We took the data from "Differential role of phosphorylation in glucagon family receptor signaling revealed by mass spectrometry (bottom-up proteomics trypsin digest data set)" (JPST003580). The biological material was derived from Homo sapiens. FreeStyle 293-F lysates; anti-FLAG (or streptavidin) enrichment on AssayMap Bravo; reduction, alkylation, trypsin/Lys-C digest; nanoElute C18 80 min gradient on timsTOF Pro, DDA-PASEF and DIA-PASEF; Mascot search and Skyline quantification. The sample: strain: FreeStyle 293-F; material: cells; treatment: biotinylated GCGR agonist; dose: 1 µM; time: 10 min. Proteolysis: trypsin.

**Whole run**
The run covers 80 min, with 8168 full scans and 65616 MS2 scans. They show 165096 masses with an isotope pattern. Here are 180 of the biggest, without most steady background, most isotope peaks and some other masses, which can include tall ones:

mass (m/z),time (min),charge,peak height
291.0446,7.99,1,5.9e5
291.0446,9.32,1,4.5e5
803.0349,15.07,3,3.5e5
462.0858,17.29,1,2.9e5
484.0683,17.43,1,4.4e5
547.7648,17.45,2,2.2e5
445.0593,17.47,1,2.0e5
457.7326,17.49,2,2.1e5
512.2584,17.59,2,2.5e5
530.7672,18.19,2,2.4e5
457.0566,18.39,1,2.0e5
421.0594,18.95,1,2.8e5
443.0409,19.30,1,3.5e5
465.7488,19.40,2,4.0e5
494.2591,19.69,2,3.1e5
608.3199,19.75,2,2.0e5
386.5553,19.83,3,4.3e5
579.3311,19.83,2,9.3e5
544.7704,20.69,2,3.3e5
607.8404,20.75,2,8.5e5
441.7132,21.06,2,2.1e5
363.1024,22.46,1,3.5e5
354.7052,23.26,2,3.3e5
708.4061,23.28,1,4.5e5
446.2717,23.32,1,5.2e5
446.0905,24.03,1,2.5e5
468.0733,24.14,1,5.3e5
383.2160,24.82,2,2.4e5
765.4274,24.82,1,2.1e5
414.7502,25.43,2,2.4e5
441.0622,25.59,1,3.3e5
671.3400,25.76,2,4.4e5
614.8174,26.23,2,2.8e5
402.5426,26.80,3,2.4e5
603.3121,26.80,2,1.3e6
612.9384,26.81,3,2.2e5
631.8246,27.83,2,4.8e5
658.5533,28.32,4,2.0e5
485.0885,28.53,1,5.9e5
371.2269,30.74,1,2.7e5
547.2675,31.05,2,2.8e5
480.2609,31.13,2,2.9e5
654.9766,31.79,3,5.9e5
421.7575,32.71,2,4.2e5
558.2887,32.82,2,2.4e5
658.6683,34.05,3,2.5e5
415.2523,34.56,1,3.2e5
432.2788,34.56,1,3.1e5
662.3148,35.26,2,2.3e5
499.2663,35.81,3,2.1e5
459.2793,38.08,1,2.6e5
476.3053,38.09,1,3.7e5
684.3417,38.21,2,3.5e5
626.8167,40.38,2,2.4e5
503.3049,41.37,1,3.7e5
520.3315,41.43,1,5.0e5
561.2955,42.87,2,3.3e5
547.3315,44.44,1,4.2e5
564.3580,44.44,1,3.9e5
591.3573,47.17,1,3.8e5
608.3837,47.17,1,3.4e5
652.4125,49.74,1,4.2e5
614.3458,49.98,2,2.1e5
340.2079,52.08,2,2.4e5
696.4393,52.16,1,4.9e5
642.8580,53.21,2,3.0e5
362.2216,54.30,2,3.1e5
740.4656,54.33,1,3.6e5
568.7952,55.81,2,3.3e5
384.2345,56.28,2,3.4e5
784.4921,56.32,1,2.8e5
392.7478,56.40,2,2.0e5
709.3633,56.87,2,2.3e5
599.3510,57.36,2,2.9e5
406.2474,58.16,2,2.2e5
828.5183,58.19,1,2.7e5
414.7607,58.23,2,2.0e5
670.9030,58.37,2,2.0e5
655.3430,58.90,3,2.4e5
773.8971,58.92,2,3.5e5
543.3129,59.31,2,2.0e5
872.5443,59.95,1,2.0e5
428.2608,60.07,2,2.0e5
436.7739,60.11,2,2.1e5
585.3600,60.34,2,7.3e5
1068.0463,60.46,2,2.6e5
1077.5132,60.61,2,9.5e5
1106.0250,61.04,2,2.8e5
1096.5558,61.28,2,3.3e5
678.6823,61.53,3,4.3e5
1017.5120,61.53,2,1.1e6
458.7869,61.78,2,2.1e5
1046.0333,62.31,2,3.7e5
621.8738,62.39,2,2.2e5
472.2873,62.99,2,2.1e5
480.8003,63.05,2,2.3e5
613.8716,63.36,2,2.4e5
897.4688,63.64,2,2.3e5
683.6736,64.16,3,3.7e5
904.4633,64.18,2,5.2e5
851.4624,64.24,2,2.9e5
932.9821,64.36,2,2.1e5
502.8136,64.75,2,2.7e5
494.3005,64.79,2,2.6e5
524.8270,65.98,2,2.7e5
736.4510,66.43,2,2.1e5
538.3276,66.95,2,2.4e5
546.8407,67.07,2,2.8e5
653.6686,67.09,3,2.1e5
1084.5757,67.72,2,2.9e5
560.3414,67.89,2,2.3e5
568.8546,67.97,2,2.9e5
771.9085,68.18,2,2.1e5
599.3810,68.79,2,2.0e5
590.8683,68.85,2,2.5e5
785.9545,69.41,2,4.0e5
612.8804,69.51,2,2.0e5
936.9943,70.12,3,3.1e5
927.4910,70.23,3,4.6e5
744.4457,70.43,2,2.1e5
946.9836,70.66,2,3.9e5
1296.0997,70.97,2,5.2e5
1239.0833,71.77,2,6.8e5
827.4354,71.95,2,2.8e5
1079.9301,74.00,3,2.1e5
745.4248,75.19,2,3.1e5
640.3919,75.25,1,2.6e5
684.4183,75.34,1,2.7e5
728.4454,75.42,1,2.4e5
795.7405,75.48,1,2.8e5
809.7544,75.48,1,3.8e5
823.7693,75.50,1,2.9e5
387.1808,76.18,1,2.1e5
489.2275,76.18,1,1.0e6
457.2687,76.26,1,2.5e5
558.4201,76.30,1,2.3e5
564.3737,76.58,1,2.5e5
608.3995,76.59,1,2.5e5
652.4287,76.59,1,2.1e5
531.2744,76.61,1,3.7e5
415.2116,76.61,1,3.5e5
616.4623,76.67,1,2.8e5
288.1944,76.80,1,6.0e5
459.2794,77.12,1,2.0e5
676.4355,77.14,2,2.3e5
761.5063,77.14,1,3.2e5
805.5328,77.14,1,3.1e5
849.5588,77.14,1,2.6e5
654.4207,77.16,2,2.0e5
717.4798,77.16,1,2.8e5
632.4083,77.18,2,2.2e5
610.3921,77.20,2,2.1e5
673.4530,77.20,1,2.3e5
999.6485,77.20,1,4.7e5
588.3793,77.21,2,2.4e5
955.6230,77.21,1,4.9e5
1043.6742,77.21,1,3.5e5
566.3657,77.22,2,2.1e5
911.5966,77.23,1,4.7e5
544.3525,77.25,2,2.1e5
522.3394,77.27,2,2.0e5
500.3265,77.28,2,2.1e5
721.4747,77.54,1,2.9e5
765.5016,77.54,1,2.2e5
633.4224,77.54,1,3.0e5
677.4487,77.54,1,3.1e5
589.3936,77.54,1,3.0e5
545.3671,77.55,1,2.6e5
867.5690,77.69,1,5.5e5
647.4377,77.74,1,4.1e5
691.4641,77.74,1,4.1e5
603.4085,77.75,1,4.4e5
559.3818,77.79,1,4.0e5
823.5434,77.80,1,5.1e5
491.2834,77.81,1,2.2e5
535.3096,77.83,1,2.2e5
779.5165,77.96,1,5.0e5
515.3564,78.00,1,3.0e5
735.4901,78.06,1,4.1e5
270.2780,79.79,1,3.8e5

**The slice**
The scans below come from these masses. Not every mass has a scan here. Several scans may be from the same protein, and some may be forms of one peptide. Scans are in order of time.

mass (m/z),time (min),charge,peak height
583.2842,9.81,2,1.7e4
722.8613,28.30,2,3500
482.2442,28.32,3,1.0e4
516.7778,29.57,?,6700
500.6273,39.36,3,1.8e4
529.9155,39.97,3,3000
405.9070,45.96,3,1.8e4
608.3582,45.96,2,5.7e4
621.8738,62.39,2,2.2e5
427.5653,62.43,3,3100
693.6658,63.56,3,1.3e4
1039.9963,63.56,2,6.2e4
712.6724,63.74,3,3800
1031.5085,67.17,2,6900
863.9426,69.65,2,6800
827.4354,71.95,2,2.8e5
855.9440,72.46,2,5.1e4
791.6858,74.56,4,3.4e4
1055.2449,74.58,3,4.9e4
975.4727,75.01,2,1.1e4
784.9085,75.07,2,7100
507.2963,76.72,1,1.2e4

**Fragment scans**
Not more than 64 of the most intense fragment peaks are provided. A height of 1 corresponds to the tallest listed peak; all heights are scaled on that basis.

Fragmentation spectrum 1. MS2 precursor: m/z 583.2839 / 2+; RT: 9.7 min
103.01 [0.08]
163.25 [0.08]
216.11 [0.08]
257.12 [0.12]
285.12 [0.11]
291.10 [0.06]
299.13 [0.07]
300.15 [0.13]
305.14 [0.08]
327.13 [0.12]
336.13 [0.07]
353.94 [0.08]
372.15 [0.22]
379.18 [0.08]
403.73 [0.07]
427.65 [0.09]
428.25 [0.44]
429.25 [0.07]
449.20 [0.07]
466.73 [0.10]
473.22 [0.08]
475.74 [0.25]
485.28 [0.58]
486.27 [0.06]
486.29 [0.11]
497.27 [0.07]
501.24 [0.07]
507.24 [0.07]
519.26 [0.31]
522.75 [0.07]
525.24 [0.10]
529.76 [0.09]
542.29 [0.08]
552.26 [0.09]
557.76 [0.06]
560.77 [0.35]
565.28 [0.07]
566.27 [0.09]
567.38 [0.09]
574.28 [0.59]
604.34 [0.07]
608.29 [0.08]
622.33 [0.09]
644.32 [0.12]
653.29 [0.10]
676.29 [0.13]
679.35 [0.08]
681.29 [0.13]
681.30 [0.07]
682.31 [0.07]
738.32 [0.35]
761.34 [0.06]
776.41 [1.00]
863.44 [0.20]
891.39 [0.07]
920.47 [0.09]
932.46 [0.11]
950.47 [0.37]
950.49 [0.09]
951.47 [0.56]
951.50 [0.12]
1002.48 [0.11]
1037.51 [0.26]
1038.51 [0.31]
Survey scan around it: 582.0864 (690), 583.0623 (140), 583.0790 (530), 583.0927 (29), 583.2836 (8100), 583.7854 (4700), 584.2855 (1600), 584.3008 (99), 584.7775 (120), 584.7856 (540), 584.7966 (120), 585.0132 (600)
What it could be: no peptide assigned

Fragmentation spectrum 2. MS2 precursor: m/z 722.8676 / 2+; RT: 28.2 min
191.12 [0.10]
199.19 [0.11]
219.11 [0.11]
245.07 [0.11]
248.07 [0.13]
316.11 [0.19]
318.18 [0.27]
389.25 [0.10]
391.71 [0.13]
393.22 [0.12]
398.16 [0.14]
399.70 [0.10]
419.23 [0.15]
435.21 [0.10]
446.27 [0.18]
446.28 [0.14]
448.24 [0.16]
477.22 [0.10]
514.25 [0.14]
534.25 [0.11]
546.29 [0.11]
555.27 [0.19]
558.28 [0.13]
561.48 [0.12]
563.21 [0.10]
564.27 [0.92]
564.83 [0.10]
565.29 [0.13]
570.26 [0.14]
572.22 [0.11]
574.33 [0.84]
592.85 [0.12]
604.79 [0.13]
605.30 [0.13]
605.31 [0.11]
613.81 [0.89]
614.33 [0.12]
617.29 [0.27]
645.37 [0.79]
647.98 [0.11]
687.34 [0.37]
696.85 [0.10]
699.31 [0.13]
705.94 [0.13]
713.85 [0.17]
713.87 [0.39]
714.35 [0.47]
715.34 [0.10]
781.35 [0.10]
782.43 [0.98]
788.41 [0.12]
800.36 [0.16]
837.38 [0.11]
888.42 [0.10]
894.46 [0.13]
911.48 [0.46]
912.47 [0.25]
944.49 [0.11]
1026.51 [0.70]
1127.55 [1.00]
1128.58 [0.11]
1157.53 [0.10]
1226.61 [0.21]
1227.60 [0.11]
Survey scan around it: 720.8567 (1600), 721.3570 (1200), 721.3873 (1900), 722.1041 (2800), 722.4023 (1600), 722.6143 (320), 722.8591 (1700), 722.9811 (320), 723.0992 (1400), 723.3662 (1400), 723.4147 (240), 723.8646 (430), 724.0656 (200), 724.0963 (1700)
What it could be:
1) AFVTDEHAQGTLR (prob. 99%)
Identified fragments:
  191.12 a2
  219.11 b2
  318.18 b3
  389.25 y3
  391.71 y7^2
  419.23 b4
  446.27 y4
  534.25 b5
  555.27 y10-18^2
  564.27 y10^2
  570.26 b11-18^2
  574.33 y5
  604.79 y11-18^2
  605.30 y11-17^2
  613.81 y11^2
  645.37 y6
  687.34 y12^2
  713.85 precursor-18^2
  714.35 precursor-17^2
  782.43 y7
  800.36 b7
  894.46 y8-17
  911.48 y8
  1026.51 y9
  1127.55 y10
  1157.53 b11
  1226.61 y11

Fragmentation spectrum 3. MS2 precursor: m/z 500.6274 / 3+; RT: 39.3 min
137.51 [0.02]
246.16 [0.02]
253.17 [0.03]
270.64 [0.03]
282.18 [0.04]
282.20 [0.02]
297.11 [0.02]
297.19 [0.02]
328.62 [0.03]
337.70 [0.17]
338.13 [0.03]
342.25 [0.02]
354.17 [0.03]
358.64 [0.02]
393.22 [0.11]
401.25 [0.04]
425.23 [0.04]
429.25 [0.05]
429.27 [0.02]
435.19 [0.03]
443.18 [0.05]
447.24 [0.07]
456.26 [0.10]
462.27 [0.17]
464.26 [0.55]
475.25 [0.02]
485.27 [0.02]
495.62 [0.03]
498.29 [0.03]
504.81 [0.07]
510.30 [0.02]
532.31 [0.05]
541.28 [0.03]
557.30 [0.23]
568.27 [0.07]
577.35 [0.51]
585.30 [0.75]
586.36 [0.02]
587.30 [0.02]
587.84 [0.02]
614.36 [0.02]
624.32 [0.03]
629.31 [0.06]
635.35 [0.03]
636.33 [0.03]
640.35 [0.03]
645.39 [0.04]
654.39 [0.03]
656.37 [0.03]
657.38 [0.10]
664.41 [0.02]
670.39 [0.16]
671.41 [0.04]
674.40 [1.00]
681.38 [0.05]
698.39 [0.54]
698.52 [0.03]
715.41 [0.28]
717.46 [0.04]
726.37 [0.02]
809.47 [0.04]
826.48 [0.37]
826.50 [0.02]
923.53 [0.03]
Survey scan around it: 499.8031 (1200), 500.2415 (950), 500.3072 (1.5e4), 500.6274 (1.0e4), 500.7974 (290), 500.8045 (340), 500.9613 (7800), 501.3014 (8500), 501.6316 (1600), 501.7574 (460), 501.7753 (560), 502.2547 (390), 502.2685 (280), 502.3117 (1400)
What it could be:
1) (cam)-LREELKPIAFAR (prob. 70%)
Identified fragments:
  246.16 y2
  282.18 int(PIA)
  337.70 y6^2
  393.22 y3
  447.24 y4-17
  456.26 b3
  462.27 b7^2
  464.26 y4
  510.30 b8-17^2
  557.30 a4
  568.27 b4-17
  577.35 y5
  585.30 b4
  656.37 y11-18^2
  657.38 y6-17
  670.39 a5
  674.40 y6
  698.39 b5
  826.48 b6
  923.53 b7

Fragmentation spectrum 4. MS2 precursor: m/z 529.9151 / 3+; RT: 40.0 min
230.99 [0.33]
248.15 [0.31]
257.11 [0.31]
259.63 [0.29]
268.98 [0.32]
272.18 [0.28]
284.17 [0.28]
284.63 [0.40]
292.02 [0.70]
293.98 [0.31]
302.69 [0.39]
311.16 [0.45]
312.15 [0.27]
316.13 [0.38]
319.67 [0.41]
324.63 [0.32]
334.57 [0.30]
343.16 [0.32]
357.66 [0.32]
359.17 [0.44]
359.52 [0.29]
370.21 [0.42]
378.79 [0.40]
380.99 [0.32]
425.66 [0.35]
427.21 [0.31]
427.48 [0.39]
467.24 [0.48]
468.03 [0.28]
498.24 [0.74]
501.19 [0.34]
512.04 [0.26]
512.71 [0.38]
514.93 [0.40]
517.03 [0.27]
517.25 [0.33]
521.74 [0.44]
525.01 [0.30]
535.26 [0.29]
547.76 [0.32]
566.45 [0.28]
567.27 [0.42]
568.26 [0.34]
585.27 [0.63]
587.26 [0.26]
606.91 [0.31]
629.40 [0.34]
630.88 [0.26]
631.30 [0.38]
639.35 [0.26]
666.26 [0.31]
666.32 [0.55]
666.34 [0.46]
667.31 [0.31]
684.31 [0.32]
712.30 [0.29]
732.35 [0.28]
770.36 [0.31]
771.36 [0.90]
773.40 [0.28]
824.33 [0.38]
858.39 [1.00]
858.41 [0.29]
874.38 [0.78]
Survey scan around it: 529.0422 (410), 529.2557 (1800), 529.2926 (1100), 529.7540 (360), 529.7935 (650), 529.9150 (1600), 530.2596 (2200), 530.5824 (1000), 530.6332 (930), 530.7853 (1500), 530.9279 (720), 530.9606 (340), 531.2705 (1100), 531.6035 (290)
What it could be:
1) (cam)-AQIM(ox)NVSWSADHR (prob. 75%)
Identified fragments:
  284.63 y5-17^2
  370.21 b3
  427.21 y3
  498.24 y4
  517.25 b4
  567.27 y5-18
  568.26 y5-17
  585.27 y5
  631.30 b5
  666.32 y11^2
  771.36 y6
  858.39 y7

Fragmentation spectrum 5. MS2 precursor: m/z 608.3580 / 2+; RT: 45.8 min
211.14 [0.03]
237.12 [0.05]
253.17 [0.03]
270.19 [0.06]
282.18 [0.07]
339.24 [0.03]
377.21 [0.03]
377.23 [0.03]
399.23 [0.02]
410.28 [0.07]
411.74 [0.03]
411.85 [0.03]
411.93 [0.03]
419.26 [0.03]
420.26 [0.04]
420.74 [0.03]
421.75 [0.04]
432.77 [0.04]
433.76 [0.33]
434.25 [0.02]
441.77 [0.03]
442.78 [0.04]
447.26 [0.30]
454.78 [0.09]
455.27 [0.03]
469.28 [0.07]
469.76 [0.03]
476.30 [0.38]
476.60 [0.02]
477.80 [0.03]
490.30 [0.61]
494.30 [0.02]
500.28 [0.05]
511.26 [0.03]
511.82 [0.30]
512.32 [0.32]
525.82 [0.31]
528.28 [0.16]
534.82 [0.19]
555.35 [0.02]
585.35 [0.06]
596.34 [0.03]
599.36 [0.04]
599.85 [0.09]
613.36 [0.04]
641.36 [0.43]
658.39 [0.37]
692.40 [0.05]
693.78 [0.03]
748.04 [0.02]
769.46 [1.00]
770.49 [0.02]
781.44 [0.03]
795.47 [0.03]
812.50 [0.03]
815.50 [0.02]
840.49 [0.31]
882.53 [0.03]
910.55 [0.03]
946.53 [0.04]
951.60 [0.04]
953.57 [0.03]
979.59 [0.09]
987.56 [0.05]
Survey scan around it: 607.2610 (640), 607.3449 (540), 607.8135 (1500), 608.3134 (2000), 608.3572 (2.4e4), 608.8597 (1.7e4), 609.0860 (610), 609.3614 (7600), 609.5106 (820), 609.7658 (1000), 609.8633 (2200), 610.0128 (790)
What it could be:
1) LREELKPIAF (prob. 99%)
Identified fragments:
  211.14 int(PI)
  253.17 b2-17
  270.19 b2
  282.18 int(PIA)
  399.23 b3
  433.76 b7^2
  447.26 y4
  490.30 b8^2
  500.28 a4
  525.82 b9^2
  528.28 b4
  613.36 a5
  641.36 b5
  769.46 b6
  946.53 y8
  951.60 a8
  979.59 b8

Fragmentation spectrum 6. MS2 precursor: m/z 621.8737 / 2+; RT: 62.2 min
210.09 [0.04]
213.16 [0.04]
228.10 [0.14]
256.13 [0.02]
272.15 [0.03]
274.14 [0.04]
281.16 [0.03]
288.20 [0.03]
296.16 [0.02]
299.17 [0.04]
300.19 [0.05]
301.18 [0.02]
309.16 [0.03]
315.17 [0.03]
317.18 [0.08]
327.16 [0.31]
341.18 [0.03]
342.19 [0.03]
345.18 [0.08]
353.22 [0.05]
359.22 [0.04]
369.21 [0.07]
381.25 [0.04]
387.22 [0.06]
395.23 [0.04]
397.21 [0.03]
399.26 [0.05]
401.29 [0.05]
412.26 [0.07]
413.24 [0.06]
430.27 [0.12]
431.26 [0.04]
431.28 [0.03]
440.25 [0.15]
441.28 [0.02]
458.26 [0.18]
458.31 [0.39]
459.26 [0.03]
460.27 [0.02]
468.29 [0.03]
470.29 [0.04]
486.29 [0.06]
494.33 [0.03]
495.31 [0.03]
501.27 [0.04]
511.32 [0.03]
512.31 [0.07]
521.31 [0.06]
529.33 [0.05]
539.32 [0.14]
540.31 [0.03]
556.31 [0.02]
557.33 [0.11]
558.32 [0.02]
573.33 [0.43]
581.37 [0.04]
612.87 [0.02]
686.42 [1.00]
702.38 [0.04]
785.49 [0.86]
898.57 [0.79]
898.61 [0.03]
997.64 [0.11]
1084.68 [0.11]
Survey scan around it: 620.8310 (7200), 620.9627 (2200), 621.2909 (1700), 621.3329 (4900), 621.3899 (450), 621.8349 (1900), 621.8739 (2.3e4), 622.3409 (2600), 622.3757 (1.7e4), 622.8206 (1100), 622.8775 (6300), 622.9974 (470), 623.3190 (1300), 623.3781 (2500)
What it could be:
1) ASSVLVIDGLLR (prob. 99%)
Identified fragments:
  213.16 int(VL)
  228.10 b3-18
  256.13 int(SSV-18)
  274.14 int(SSV)
  288.20 y2
  300.19 int(SVL)
  317.18 a4
  327.16 b4-18
  345.18 b4
  387.22 int(SSVL)
  399.26 int(SVLV)
  401.29 y3
  430.27 a5
  440.25 b5-18
  441.28 y4-17
  458.26 b5
  458.31 y4
  529.33 a6
  539.32 b6-18
  556.31 y5-17
  557.33 b6
  573.33 y5
  612.87 precursor-18^2
  686.42 y6
  785.49 y7
  898.57 y8
  997.64 y9
  1084.68 y10

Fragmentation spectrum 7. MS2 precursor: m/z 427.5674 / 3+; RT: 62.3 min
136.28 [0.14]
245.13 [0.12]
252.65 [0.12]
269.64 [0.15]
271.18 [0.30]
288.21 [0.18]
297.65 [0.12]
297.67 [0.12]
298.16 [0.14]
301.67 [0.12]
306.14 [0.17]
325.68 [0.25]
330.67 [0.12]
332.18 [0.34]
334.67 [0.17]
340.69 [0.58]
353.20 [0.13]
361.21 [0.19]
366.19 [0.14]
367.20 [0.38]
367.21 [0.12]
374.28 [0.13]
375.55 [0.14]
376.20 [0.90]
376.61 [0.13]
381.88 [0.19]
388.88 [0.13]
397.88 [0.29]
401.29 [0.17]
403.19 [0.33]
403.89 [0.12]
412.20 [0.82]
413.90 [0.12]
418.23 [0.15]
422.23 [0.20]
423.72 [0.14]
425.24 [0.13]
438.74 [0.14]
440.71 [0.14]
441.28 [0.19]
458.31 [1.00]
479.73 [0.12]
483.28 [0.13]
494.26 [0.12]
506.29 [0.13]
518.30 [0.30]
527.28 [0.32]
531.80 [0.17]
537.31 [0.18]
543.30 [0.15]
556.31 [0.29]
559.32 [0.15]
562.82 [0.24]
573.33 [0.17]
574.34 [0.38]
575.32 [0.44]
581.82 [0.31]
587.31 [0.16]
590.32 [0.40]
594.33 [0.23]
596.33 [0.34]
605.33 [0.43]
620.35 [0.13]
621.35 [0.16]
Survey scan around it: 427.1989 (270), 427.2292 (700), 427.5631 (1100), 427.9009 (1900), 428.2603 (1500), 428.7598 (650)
Against scan 6, the neutral mass is about 37.95 Da heavier. Shared peaks include scan 6's y2, y3 and y4.
What it could be:
1) ASSVLVIDGLLR with a calcium ion in place of two protons (+37.947 Da) (unlocalised) (prob. 90%)
Identified fragments:
  271.18 y2-17
  288.21 y2
  306.14 y5^2
  401.29 y3
  403.89 y11^3
  441.28 y4-17
  458.31 y4
  518.30 y9^2
  596.33 y11-18^2
  605.33 y11^2

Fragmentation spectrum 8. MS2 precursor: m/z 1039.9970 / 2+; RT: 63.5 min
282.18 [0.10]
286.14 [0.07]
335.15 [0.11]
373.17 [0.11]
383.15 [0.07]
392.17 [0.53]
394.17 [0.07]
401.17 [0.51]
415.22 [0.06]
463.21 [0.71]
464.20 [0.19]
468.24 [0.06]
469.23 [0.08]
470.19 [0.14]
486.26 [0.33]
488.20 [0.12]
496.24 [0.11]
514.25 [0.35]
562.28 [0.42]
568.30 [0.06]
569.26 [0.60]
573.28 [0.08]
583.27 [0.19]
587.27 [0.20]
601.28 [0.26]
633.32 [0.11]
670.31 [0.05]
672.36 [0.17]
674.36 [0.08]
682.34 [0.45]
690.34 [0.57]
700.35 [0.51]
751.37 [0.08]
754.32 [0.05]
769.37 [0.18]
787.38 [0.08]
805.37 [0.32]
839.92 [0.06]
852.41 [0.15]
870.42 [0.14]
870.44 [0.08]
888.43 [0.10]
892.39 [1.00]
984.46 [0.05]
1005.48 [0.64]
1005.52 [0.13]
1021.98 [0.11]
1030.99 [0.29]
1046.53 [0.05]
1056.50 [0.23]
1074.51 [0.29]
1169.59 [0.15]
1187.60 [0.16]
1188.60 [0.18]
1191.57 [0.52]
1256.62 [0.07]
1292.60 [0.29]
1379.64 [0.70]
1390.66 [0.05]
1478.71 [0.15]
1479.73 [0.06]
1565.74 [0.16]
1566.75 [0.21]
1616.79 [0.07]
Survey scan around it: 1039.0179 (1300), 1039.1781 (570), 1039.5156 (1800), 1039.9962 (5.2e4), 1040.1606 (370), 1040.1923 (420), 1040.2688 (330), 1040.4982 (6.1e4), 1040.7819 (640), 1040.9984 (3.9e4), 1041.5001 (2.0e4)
What it could be:
1) IGDDLSVSTWLSDGAVAGC(cam)R (prob. 99%)
Identified fragments:
  286.14 b3
  335.15 y2
  373.17 a4
  392.17 y3
  401.17 b4
  415.22 int(DLSV)
  463.21 y4
  486.26 a5
  496.24 b5-18
  514.25 b5
  562.28 y5
  573.28 a6
  583.27 b6-18
  601.28 b6
  633.32 y6
  672.36 a7
  682.34 b7-18
  690.34 y7
  700.35 b7
  769.37 b8-18
  787.38 b8
  805.37 y8
  839.92 y16^2
  870.42 b9-18
  888.43 b9
  892.39 y9
  1005.48 y10
  1030.99 precursor-18^2
  1056.50 b10-18
  1074.51 b10
  1169.59 b11-18
  1187.60 b11
  1188.60 b11 13C
  1191.57 y11
  1256.62 b12-18
  1292.60 y12
  1379.64 y13
  1478.71 y14
  1565.74 y15
  1566.75 y15 13C
  1616.79 b16

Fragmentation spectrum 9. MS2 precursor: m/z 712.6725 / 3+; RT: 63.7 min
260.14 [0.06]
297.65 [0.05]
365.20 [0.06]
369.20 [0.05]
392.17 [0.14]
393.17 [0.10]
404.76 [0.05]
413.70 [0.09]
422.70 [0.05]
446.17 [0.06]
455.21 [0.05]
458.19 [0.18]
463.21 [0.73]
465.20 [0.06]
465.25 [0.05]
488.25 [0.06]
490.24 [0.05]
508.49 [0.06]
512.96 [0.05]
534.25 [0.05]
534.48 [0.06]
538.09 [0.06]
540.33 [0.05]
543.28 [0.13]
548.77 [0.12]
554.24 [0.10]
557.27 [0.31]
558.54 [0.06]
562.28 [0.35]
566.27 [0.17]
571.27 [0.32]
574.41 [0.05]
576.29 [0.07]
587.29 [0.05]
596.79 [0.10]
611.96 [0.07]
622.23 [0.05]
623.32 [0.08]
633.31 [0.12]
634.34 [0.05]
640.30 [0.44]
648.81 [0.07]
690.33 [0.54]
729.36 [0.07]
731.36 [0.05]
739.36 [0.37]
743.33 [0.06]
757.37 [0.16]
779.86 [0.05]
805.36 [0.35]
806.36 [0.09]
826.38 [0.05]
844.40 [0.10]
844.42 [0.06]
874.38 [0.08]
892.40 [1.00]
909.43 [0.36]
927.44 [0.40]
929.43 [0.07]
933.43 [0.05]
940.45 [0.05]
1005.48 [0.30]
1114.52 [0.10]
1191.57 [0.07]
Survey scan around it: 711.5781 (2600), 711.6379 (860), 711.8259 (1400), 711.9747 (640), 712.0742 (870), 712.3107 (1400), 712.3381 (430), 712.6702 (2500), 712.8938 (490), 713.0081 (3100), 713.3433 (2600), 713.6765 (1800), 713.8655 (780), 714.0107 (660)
Compared with scan 8, the neutral mass is about 57.02 Da heavier. Recurring here: scan 8's y4, y5, y6, y7, y8, y9, y10 and y11. Moved by the same mass: that scan's b4 to 458.19, b5 to 571.27, b7 to 757.37, b8 to 844.40.
What it could be:
1) (cam)-IGDDLSVSTWLSDGAVAGC(cam)R (prob. 65%)
2) IGDD(cam)LSVSTWLSDGAVAGC(cam)R (prob. 5%)
3) IGD(cam)DLSVSTWLSDGAVAGC(cam)R (prob. 5%)
Identified fragments under the best match:
  392.17 y3
  446.17 y4-17
  458.19 b4
  463.21 y4
  488.25 int(STWL)
  543.28 a5
  562.28 y5
  571.27 b5
  587.29 y11-18^2
  633.31 y6
  640.30 b6-18
  690.33 y7
  739.36 b7-18
  757.37 b7
  805.36 y8
  826.38 b8-18
  844.40 b8
  874.38 y9-18
  892.40 y9
  927.44 b9-18
  1005.48 y10
  1191.57 y11

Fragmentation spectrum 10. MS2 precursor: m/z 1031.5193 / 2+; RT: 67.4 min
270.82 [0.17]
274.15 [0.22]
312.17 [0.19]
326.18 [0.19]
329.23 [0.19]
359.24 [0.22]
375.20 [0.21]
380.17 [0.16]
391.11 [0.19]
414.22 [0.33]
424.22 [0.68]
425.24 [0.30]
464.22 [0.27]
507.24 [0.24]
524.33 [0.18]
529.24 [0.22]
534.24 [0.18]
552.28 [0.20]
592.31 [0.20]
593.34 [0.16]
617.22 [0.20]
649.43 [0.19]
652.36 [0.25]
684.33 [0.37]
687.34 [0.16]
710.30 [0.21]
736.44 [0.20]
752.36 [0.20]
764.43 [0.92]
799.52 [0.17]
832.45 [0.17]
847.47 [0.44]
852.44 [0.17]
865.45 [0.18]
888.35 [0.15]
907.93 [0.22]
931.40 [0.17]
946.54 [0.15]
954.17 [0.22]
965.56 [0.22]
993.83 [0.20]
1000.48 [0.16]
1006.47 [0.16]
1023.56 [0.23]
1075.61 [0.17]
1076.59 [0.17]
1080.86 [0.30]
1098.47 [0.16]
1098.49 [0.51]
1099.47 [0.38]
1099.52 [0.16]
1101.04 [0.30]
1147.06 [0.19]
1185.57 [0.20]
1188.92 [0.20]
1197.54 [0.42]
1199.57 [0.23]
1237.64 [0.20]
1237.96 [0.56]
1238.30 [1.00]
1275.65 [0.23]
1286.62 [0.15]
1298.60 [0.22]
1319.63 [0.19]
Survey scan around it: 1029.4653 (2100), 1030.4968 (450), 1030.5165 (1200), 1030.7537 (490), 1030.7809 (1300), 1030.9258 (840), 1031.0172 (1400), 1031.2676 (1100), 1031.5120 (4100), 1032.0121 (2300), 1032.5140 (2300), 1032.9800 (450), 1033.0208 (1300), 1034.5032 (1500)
What it could be:
1) IFYVQLTVGNNEFFGEGK (prob. 90%)
Identified fragments:
  424.22 b3
  684.33 y6
  736.44 a6
  764.43 b6
  847.47 b7-18
  946.54 b8-18
  1098.49 y10
  1298.60 y12

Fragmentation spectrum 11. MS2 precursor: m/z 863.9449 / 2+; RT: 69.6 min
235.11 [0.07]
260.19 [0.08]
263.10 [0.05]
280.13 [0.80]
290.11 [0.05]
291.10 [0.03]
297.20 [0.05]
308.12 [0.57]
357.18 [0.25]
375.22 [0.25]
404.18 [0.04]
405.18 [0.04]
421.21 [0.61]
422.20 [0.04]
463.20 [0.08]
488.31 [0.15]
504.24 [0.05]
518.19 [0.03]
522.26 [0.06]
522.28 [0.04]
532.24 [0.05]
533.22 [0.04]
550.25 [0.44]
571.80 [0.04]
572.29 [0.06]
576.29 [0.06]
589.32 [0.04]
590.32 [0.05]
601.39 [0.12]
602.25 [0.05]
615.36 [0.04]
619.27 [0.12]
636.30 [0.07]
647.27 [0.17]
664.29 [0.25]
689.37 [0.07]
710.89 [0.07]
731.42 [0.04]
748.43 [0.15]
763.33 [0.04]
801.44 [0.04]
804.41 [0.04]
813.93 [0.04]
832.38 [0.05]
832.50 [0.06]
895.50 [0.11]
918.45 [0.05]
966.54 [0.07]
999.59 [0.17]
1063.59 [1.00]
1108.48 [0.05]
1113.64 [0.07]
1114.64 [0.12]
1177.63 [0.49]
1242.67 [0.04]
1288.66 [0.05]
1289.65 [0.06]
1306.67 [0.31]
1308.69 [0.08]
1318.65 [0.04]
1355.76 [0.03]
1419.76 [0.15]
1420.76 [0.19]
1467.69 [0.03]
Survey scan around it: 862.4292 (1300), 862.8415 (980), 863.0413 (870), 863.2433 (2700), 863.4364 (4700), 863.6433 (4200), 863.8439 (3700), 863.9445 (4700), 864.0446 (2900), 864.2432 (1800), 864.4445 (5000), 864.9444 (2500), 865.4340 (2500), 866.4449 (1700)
What it could be:
1) (cam)-SYLENPAFM(ox)LLDLK (prob. 70%)
Identified fragments:
  260.19 y2
  280.13 a2
  290.11 b2-18
  308.12 b2
  357.18 int(LEN)
  375.22 y3
  421.21 b3
  463.20 int(PAFM(ox))
  488.31 y4
  522.26 a4
  532.24 b4-18
  550.25 b4
  589.32 y10^2
  601.39 y5
  636.30 a5
  647.27 b5-17
  664.29 b5
  689.37 int(PAFM(ox)LL)
  748.43 y6
  832.38 b7
  895.50 y7
  966.54 y8
  999.59 y9-64
  1063.59 y9
  1108.48 b9-18
  1113.64 y10-64
  1177.63 y10
  1242.67 y11-64
  1288.66 y11-18
  1289.65 y11-17
  1306.67 y11
  1355.76 y12-64
  1419.76 y12
  1420.76 y12 13C
  1467.69 b12

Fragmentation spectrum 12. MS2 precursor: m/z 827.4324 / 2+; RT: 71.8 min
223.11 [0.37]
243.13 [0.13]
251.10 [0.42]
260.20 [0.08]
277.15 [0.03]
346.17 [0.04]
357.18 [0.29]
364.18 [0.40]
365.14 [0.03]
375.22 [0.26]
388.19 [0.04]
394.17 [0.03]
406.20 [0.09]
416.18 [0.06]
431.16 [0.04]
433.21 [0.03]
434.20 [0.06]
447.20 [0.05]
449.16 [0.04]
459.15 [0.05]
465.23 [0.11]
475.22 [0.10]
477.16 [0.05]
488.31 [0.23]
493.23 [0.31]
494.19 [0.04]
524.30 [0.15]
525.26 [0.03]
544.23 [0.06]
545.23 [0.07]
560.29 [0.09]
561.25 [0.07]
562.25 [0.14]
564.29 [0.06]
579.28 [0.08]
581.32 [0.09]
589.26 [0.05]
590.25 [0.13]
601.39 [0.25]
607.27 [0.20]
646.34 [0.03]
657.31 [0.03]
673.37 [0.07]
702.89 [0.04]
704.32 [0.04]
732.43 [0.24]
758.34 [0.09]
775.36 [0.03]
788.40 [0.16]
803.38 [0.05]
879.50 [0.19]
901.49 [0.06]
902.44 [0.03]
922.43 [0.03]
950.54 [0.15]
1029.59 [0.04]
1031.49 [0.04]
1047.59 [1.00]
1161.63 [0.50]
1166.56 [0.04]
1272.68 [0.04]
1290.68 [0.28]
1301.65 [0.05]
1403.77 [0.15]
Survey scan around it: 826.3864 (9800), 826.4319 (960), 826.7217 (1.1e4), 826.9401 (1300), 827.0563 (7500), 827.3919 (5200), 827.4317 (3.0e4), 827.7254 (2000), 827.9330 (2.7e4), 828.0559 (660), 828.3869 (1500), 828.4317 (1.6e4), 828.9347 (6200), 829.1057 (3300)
What it could be:
1) SYLENPAFMLLDLK (prob. 99%)
Identified fragments:
  223.11 a2
  243.13 int(LE)
  251.10 b2
  260.20 y2
  277.15 int(YL)
  346.17 b3-18
  357.18 int(LEN)
  364.18 b3
  375.22 y3
  388.19 int(YLE-18)
  406.20 int(YLE)
  465.23 a4
  475.22 b4-18
  488.31 y4
  493.23 b4
  524.30 y9^2
  560.29 int(PAFML)
  579.28 a5
  581.32 y10^2
  589.26 b5-18
  590.25 b5-17
  601.39 y5
  607.27 b5
  673.37 int(PAFMLL)
  704.32 b6
  732.43 y6
  758.34 b7-17
  775.36 b7
  879.50 y7
  922.43 b8
  950.54 y8
  1029.59 y9-18
  1047.59 y9
  1161.63 y10
  1166.56 b10
  1272.68 y11-18
  1290.68 y11
  1403.77 y12

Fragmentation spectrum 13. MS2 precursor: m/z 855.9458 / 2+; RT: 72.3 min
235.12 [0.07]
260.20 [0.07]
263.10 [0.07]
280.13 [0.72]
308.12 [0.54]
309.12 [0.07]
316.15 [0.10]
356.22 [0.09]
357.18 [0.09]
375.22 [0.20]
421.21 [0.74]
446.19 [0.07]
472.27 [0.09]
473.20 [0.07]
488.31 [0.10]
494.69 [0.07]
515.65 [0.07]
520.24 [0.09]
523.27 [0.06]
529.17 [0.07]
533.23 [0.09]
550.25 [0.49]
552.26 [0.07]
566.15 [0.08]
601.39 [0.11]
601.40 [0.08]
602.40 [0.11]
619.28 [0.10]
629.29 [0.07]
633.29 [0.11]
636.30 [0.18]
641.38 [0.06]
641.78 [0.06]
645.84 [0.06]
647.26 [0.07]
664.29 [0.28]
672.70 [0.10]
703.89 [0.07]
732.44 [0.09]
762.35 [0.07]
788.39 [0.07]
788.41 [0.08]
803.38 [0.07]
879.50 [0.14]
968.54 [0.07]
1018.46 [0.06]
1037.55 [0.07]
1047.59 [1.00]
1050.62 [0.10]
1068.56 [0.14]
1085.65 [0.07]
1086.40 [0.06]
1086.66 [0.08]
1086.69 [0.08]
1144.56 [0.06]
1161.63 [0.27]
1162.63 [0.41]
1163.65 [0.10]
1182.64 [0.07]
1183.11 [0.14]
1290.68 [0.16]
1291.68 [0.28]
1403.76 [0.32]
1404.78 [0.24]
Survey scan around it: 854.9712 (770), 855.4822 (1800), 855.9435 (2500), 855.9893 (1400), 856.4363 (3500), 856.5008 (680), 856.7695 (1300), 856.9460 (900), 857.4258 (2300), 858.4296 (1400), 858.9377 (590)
Compared with scan 12, the neutral mass is about 57.03 Da heavier. Recurring here: that scan's y4, y5, y6, y7, y9, y10, y11 and y12. Moved by the same mass: that scan's b2 to 308.12, b3 to 421.21, b4 to 550.25, b5 to 664.29.
What it could be:
1) (cam)-SYLENPAFMLLDLK (prob. 75%)
Identified fragments:
  260.20 y2
  280.13 a2
  308.12 b2
  375.22 y3
  421.21 b3
  488.31 y4
  520.24 int(YLEN)
  550.25 b4
  601.39 y5
  636.30 a5
  645.84 y11^2
  647.26 b5-17
  664.29 b5
  732.44 y6
  879.50 y7
  1047.59 y9
  1161.63 y10
  1290.68 y11
  1403.76 y12

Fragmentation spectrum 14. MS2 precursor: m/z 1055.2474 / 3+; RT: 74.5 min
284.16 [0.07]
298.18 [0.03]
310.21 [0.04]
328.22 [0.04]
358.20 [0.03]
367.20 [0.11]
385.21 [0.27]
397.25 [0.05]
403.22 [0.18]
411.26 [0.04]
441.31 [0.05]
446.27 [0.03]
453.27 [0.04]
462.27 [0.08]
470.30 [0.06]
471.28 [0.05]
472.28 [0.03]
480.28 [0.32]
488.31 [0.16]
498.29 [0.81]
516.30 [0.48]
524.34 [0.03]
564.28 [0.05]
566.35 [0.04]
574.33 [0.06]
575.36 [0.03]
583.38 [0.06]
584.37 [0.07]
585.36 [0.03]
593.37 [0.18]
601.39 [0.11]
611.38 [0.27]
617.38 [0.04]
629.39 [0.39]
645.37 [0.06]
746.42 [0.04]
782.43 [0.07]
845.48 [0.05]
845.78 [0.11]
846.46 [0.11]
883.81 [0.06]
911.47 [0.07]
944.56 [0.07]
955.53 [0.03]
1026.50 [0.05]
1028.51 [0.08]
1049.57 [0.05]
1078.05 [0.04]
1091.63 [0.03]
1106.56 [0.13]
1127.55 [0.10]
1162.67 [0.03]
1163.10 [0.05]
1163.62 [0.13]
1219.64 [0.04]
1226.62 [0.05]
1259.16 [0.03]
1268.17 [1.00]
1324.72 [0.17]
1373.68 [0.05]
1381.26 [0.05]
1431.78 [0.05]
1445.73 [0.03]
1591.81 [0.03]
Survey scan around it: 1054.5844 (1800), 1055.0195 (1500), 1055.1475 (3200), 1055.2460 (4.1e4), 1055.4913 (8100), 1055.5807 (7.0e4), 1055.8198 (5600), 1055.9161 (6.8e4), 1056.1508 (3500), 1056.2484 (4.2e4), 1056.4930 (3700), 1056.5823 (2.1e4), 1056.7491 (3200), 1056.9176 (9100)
Relative to scan 2, the neutral mass is about 1719.00 Da heavier. The peaks in common include that scan's y5, y6, y7, y8, y9, y10, y10^2 and y11.
What it could be:
1) STLTLIPLLGVHEVVFAFVTDEHAQGTLR (prob. 99%)
Identified fragments:
  284.16 b3-18
  310.21 int(LTL-18)
  328.22 int(LTL)
  385.21 b4-18
  403.22 b4
  441.31 int(LTLI)
  446.27 y4
  488.31 a5
  498.29 b5-18
  516.30 b5
  564.28 y10^2
  574.33 y5
  601.39 a6
  611.38 b6-18
  617.38 int(PLLGVH)
  629.39 b6
  645.37 y6
  782.43 y7
  911.47 y8
  1026.50 y9
  1028.51 y18^2
  1049.57 precursor-17^3
  1078.05 y19^2
  1106.56 y20^2
  1127.55 y10
  1163.10 y21^2
  1219.64 y22^2
  1226.62 y11
  1259.16 y23-18^2
  1268.17 y23^2
  1324.72 y24^2
  1373.68 y12
  1381.26 y25^2
  1431.78 y26^2
  1591.81 y14

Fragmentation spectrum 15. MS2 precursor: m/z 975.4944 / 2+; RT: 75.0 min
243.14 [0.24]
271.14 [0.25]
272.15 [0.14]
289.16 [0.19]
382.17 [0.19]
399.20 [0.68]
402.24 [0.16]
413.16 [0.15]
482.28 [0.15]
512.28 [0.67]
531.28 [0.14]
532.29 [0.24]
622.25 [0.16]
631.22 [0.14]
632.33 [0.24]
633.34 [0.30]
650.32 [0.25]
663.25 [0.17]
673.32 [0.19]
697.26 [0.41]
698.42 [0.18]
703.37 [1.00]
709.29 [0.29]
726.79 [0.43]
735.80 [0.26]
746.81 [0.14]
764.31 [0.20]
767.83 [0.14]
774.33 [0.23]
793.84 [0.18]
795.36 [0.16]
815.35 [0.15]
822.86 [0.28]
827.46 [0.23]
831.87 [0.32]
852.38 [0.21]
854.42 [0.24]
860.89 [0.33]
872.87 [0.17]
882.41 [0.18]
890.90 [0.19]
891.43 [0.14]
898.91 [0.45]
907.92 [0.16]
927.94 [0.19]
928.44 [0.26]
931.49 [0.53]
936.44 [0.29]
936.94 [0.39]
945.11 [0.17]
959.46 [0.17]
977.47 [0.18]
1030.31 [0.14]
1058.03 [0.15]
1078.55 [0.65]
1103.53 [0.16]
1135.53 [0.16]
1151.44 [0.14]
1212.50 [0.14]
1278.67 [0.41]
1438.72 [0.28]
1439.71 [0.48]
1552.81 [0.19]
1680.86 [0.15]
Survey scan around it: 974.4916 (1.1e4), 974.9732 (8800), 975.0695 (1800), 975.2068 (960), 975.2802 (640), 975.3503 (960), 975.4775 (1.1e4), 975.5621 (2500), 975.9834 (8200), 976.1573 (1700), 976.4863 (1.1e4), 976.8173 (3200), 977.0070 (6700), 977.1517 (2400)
What it could be:
1) (cam)-NVQIC(cam)SIFDIATELNR (prob. 70%)
Identified fragments:
  243.14 a2
  271.14 b2
  289.16 y2
  382.17 b3-17
  399.20 b3
  402.24 y3
  512.28 b4
  531.28 y4
  632.33 y5
  703.37 y6
  854.42 b7-18
  931.49 y8
  1078.55 y9
  1278.67 y11
  1438.72 y12
  1439.71 y12 13C

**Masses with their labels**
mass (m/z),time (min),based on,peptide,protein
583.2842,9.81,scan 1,unknown,-
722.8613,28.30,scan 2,AFVTDEHAQGTLR,GCGR
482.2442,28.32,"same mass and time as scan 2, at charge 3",AFVTDEHAQGTLR,GCGR
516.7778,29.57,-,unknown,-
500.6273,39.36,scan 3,(cam)-LREELKPIAFAR (uncertain),"DBT, if the peptide is right"
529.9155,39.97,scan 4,(cam)-AQIM(ox)NVSWSADHR (uncertain),"DBT, if the peptide is right"
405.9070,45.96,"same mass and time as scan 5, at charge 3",LREELKPIAF,DBT
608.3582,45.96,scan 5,LREELKPIAF,DBT
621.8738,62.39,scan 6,ASSVLVIDGLLR,GCGR
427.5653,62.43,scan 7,"ASSVLVIDGLLR plus a calcium ion in place of two protons (+37.947 Da), site not determined",GCGR
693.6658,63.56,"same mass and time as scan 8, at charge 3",IGDDLSVSTWLSDGAVAGC(cam)R,GCGR
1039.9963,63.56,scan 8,IGDDLSVSTWLSDGAVAGC(cam)R,GCGR
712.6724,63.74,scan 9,(cam)-IGDDLSVSTWLSDGAVAGC(cam)R (uncertain),"GCGR, if the peptide is right"
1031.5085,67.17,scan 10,IFYVQLTVGNNEFFGEGK,STAU2
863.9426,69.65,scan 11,(cam)-SYLENPAFM(ox)LLDLK (uncertain),"DBT, if the peptide is right"
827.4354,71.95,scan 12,SYLENPAFMLLDLK,DBT
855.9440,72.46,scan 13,(cam)-SYLENPAFMLLDLK (uncertain),"DBT, if the peptide is right"
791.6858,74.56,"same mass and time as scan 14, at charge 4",STLTLIPLLGVHEVVFAFVTDEHAQGTLR,GCGR
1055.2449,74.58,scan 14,STLTLIPLLGVHEVVFAFVTDEHAQGTLR,GCGR
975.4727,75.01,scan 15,(cam)-NVQIC(cam)SIFDIATELNR (uncertain),"DBT, if the peptide is right"
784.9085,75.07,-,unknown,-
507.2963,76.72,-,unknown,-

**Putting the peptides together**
- Scans 2, 6, 7, 8 and 14: 4 peptides of Glucagon receptor (GCGR, P47871). These scans cover residues 188-199, 206-225 and 350-378 of its 477 residues. Scan 9 may belong here too.
- Scans 5 and 12: 2 peptides of Lipoamide acyltransferase component of branched-chain alpha-keto acid dehydrogenase complex, mitochondrial (DBT, P11182). These scans cover residues 290-299 and 469-482 of its 482 residues. Scans 3, 4, 11, 13 and 15 may belong here too.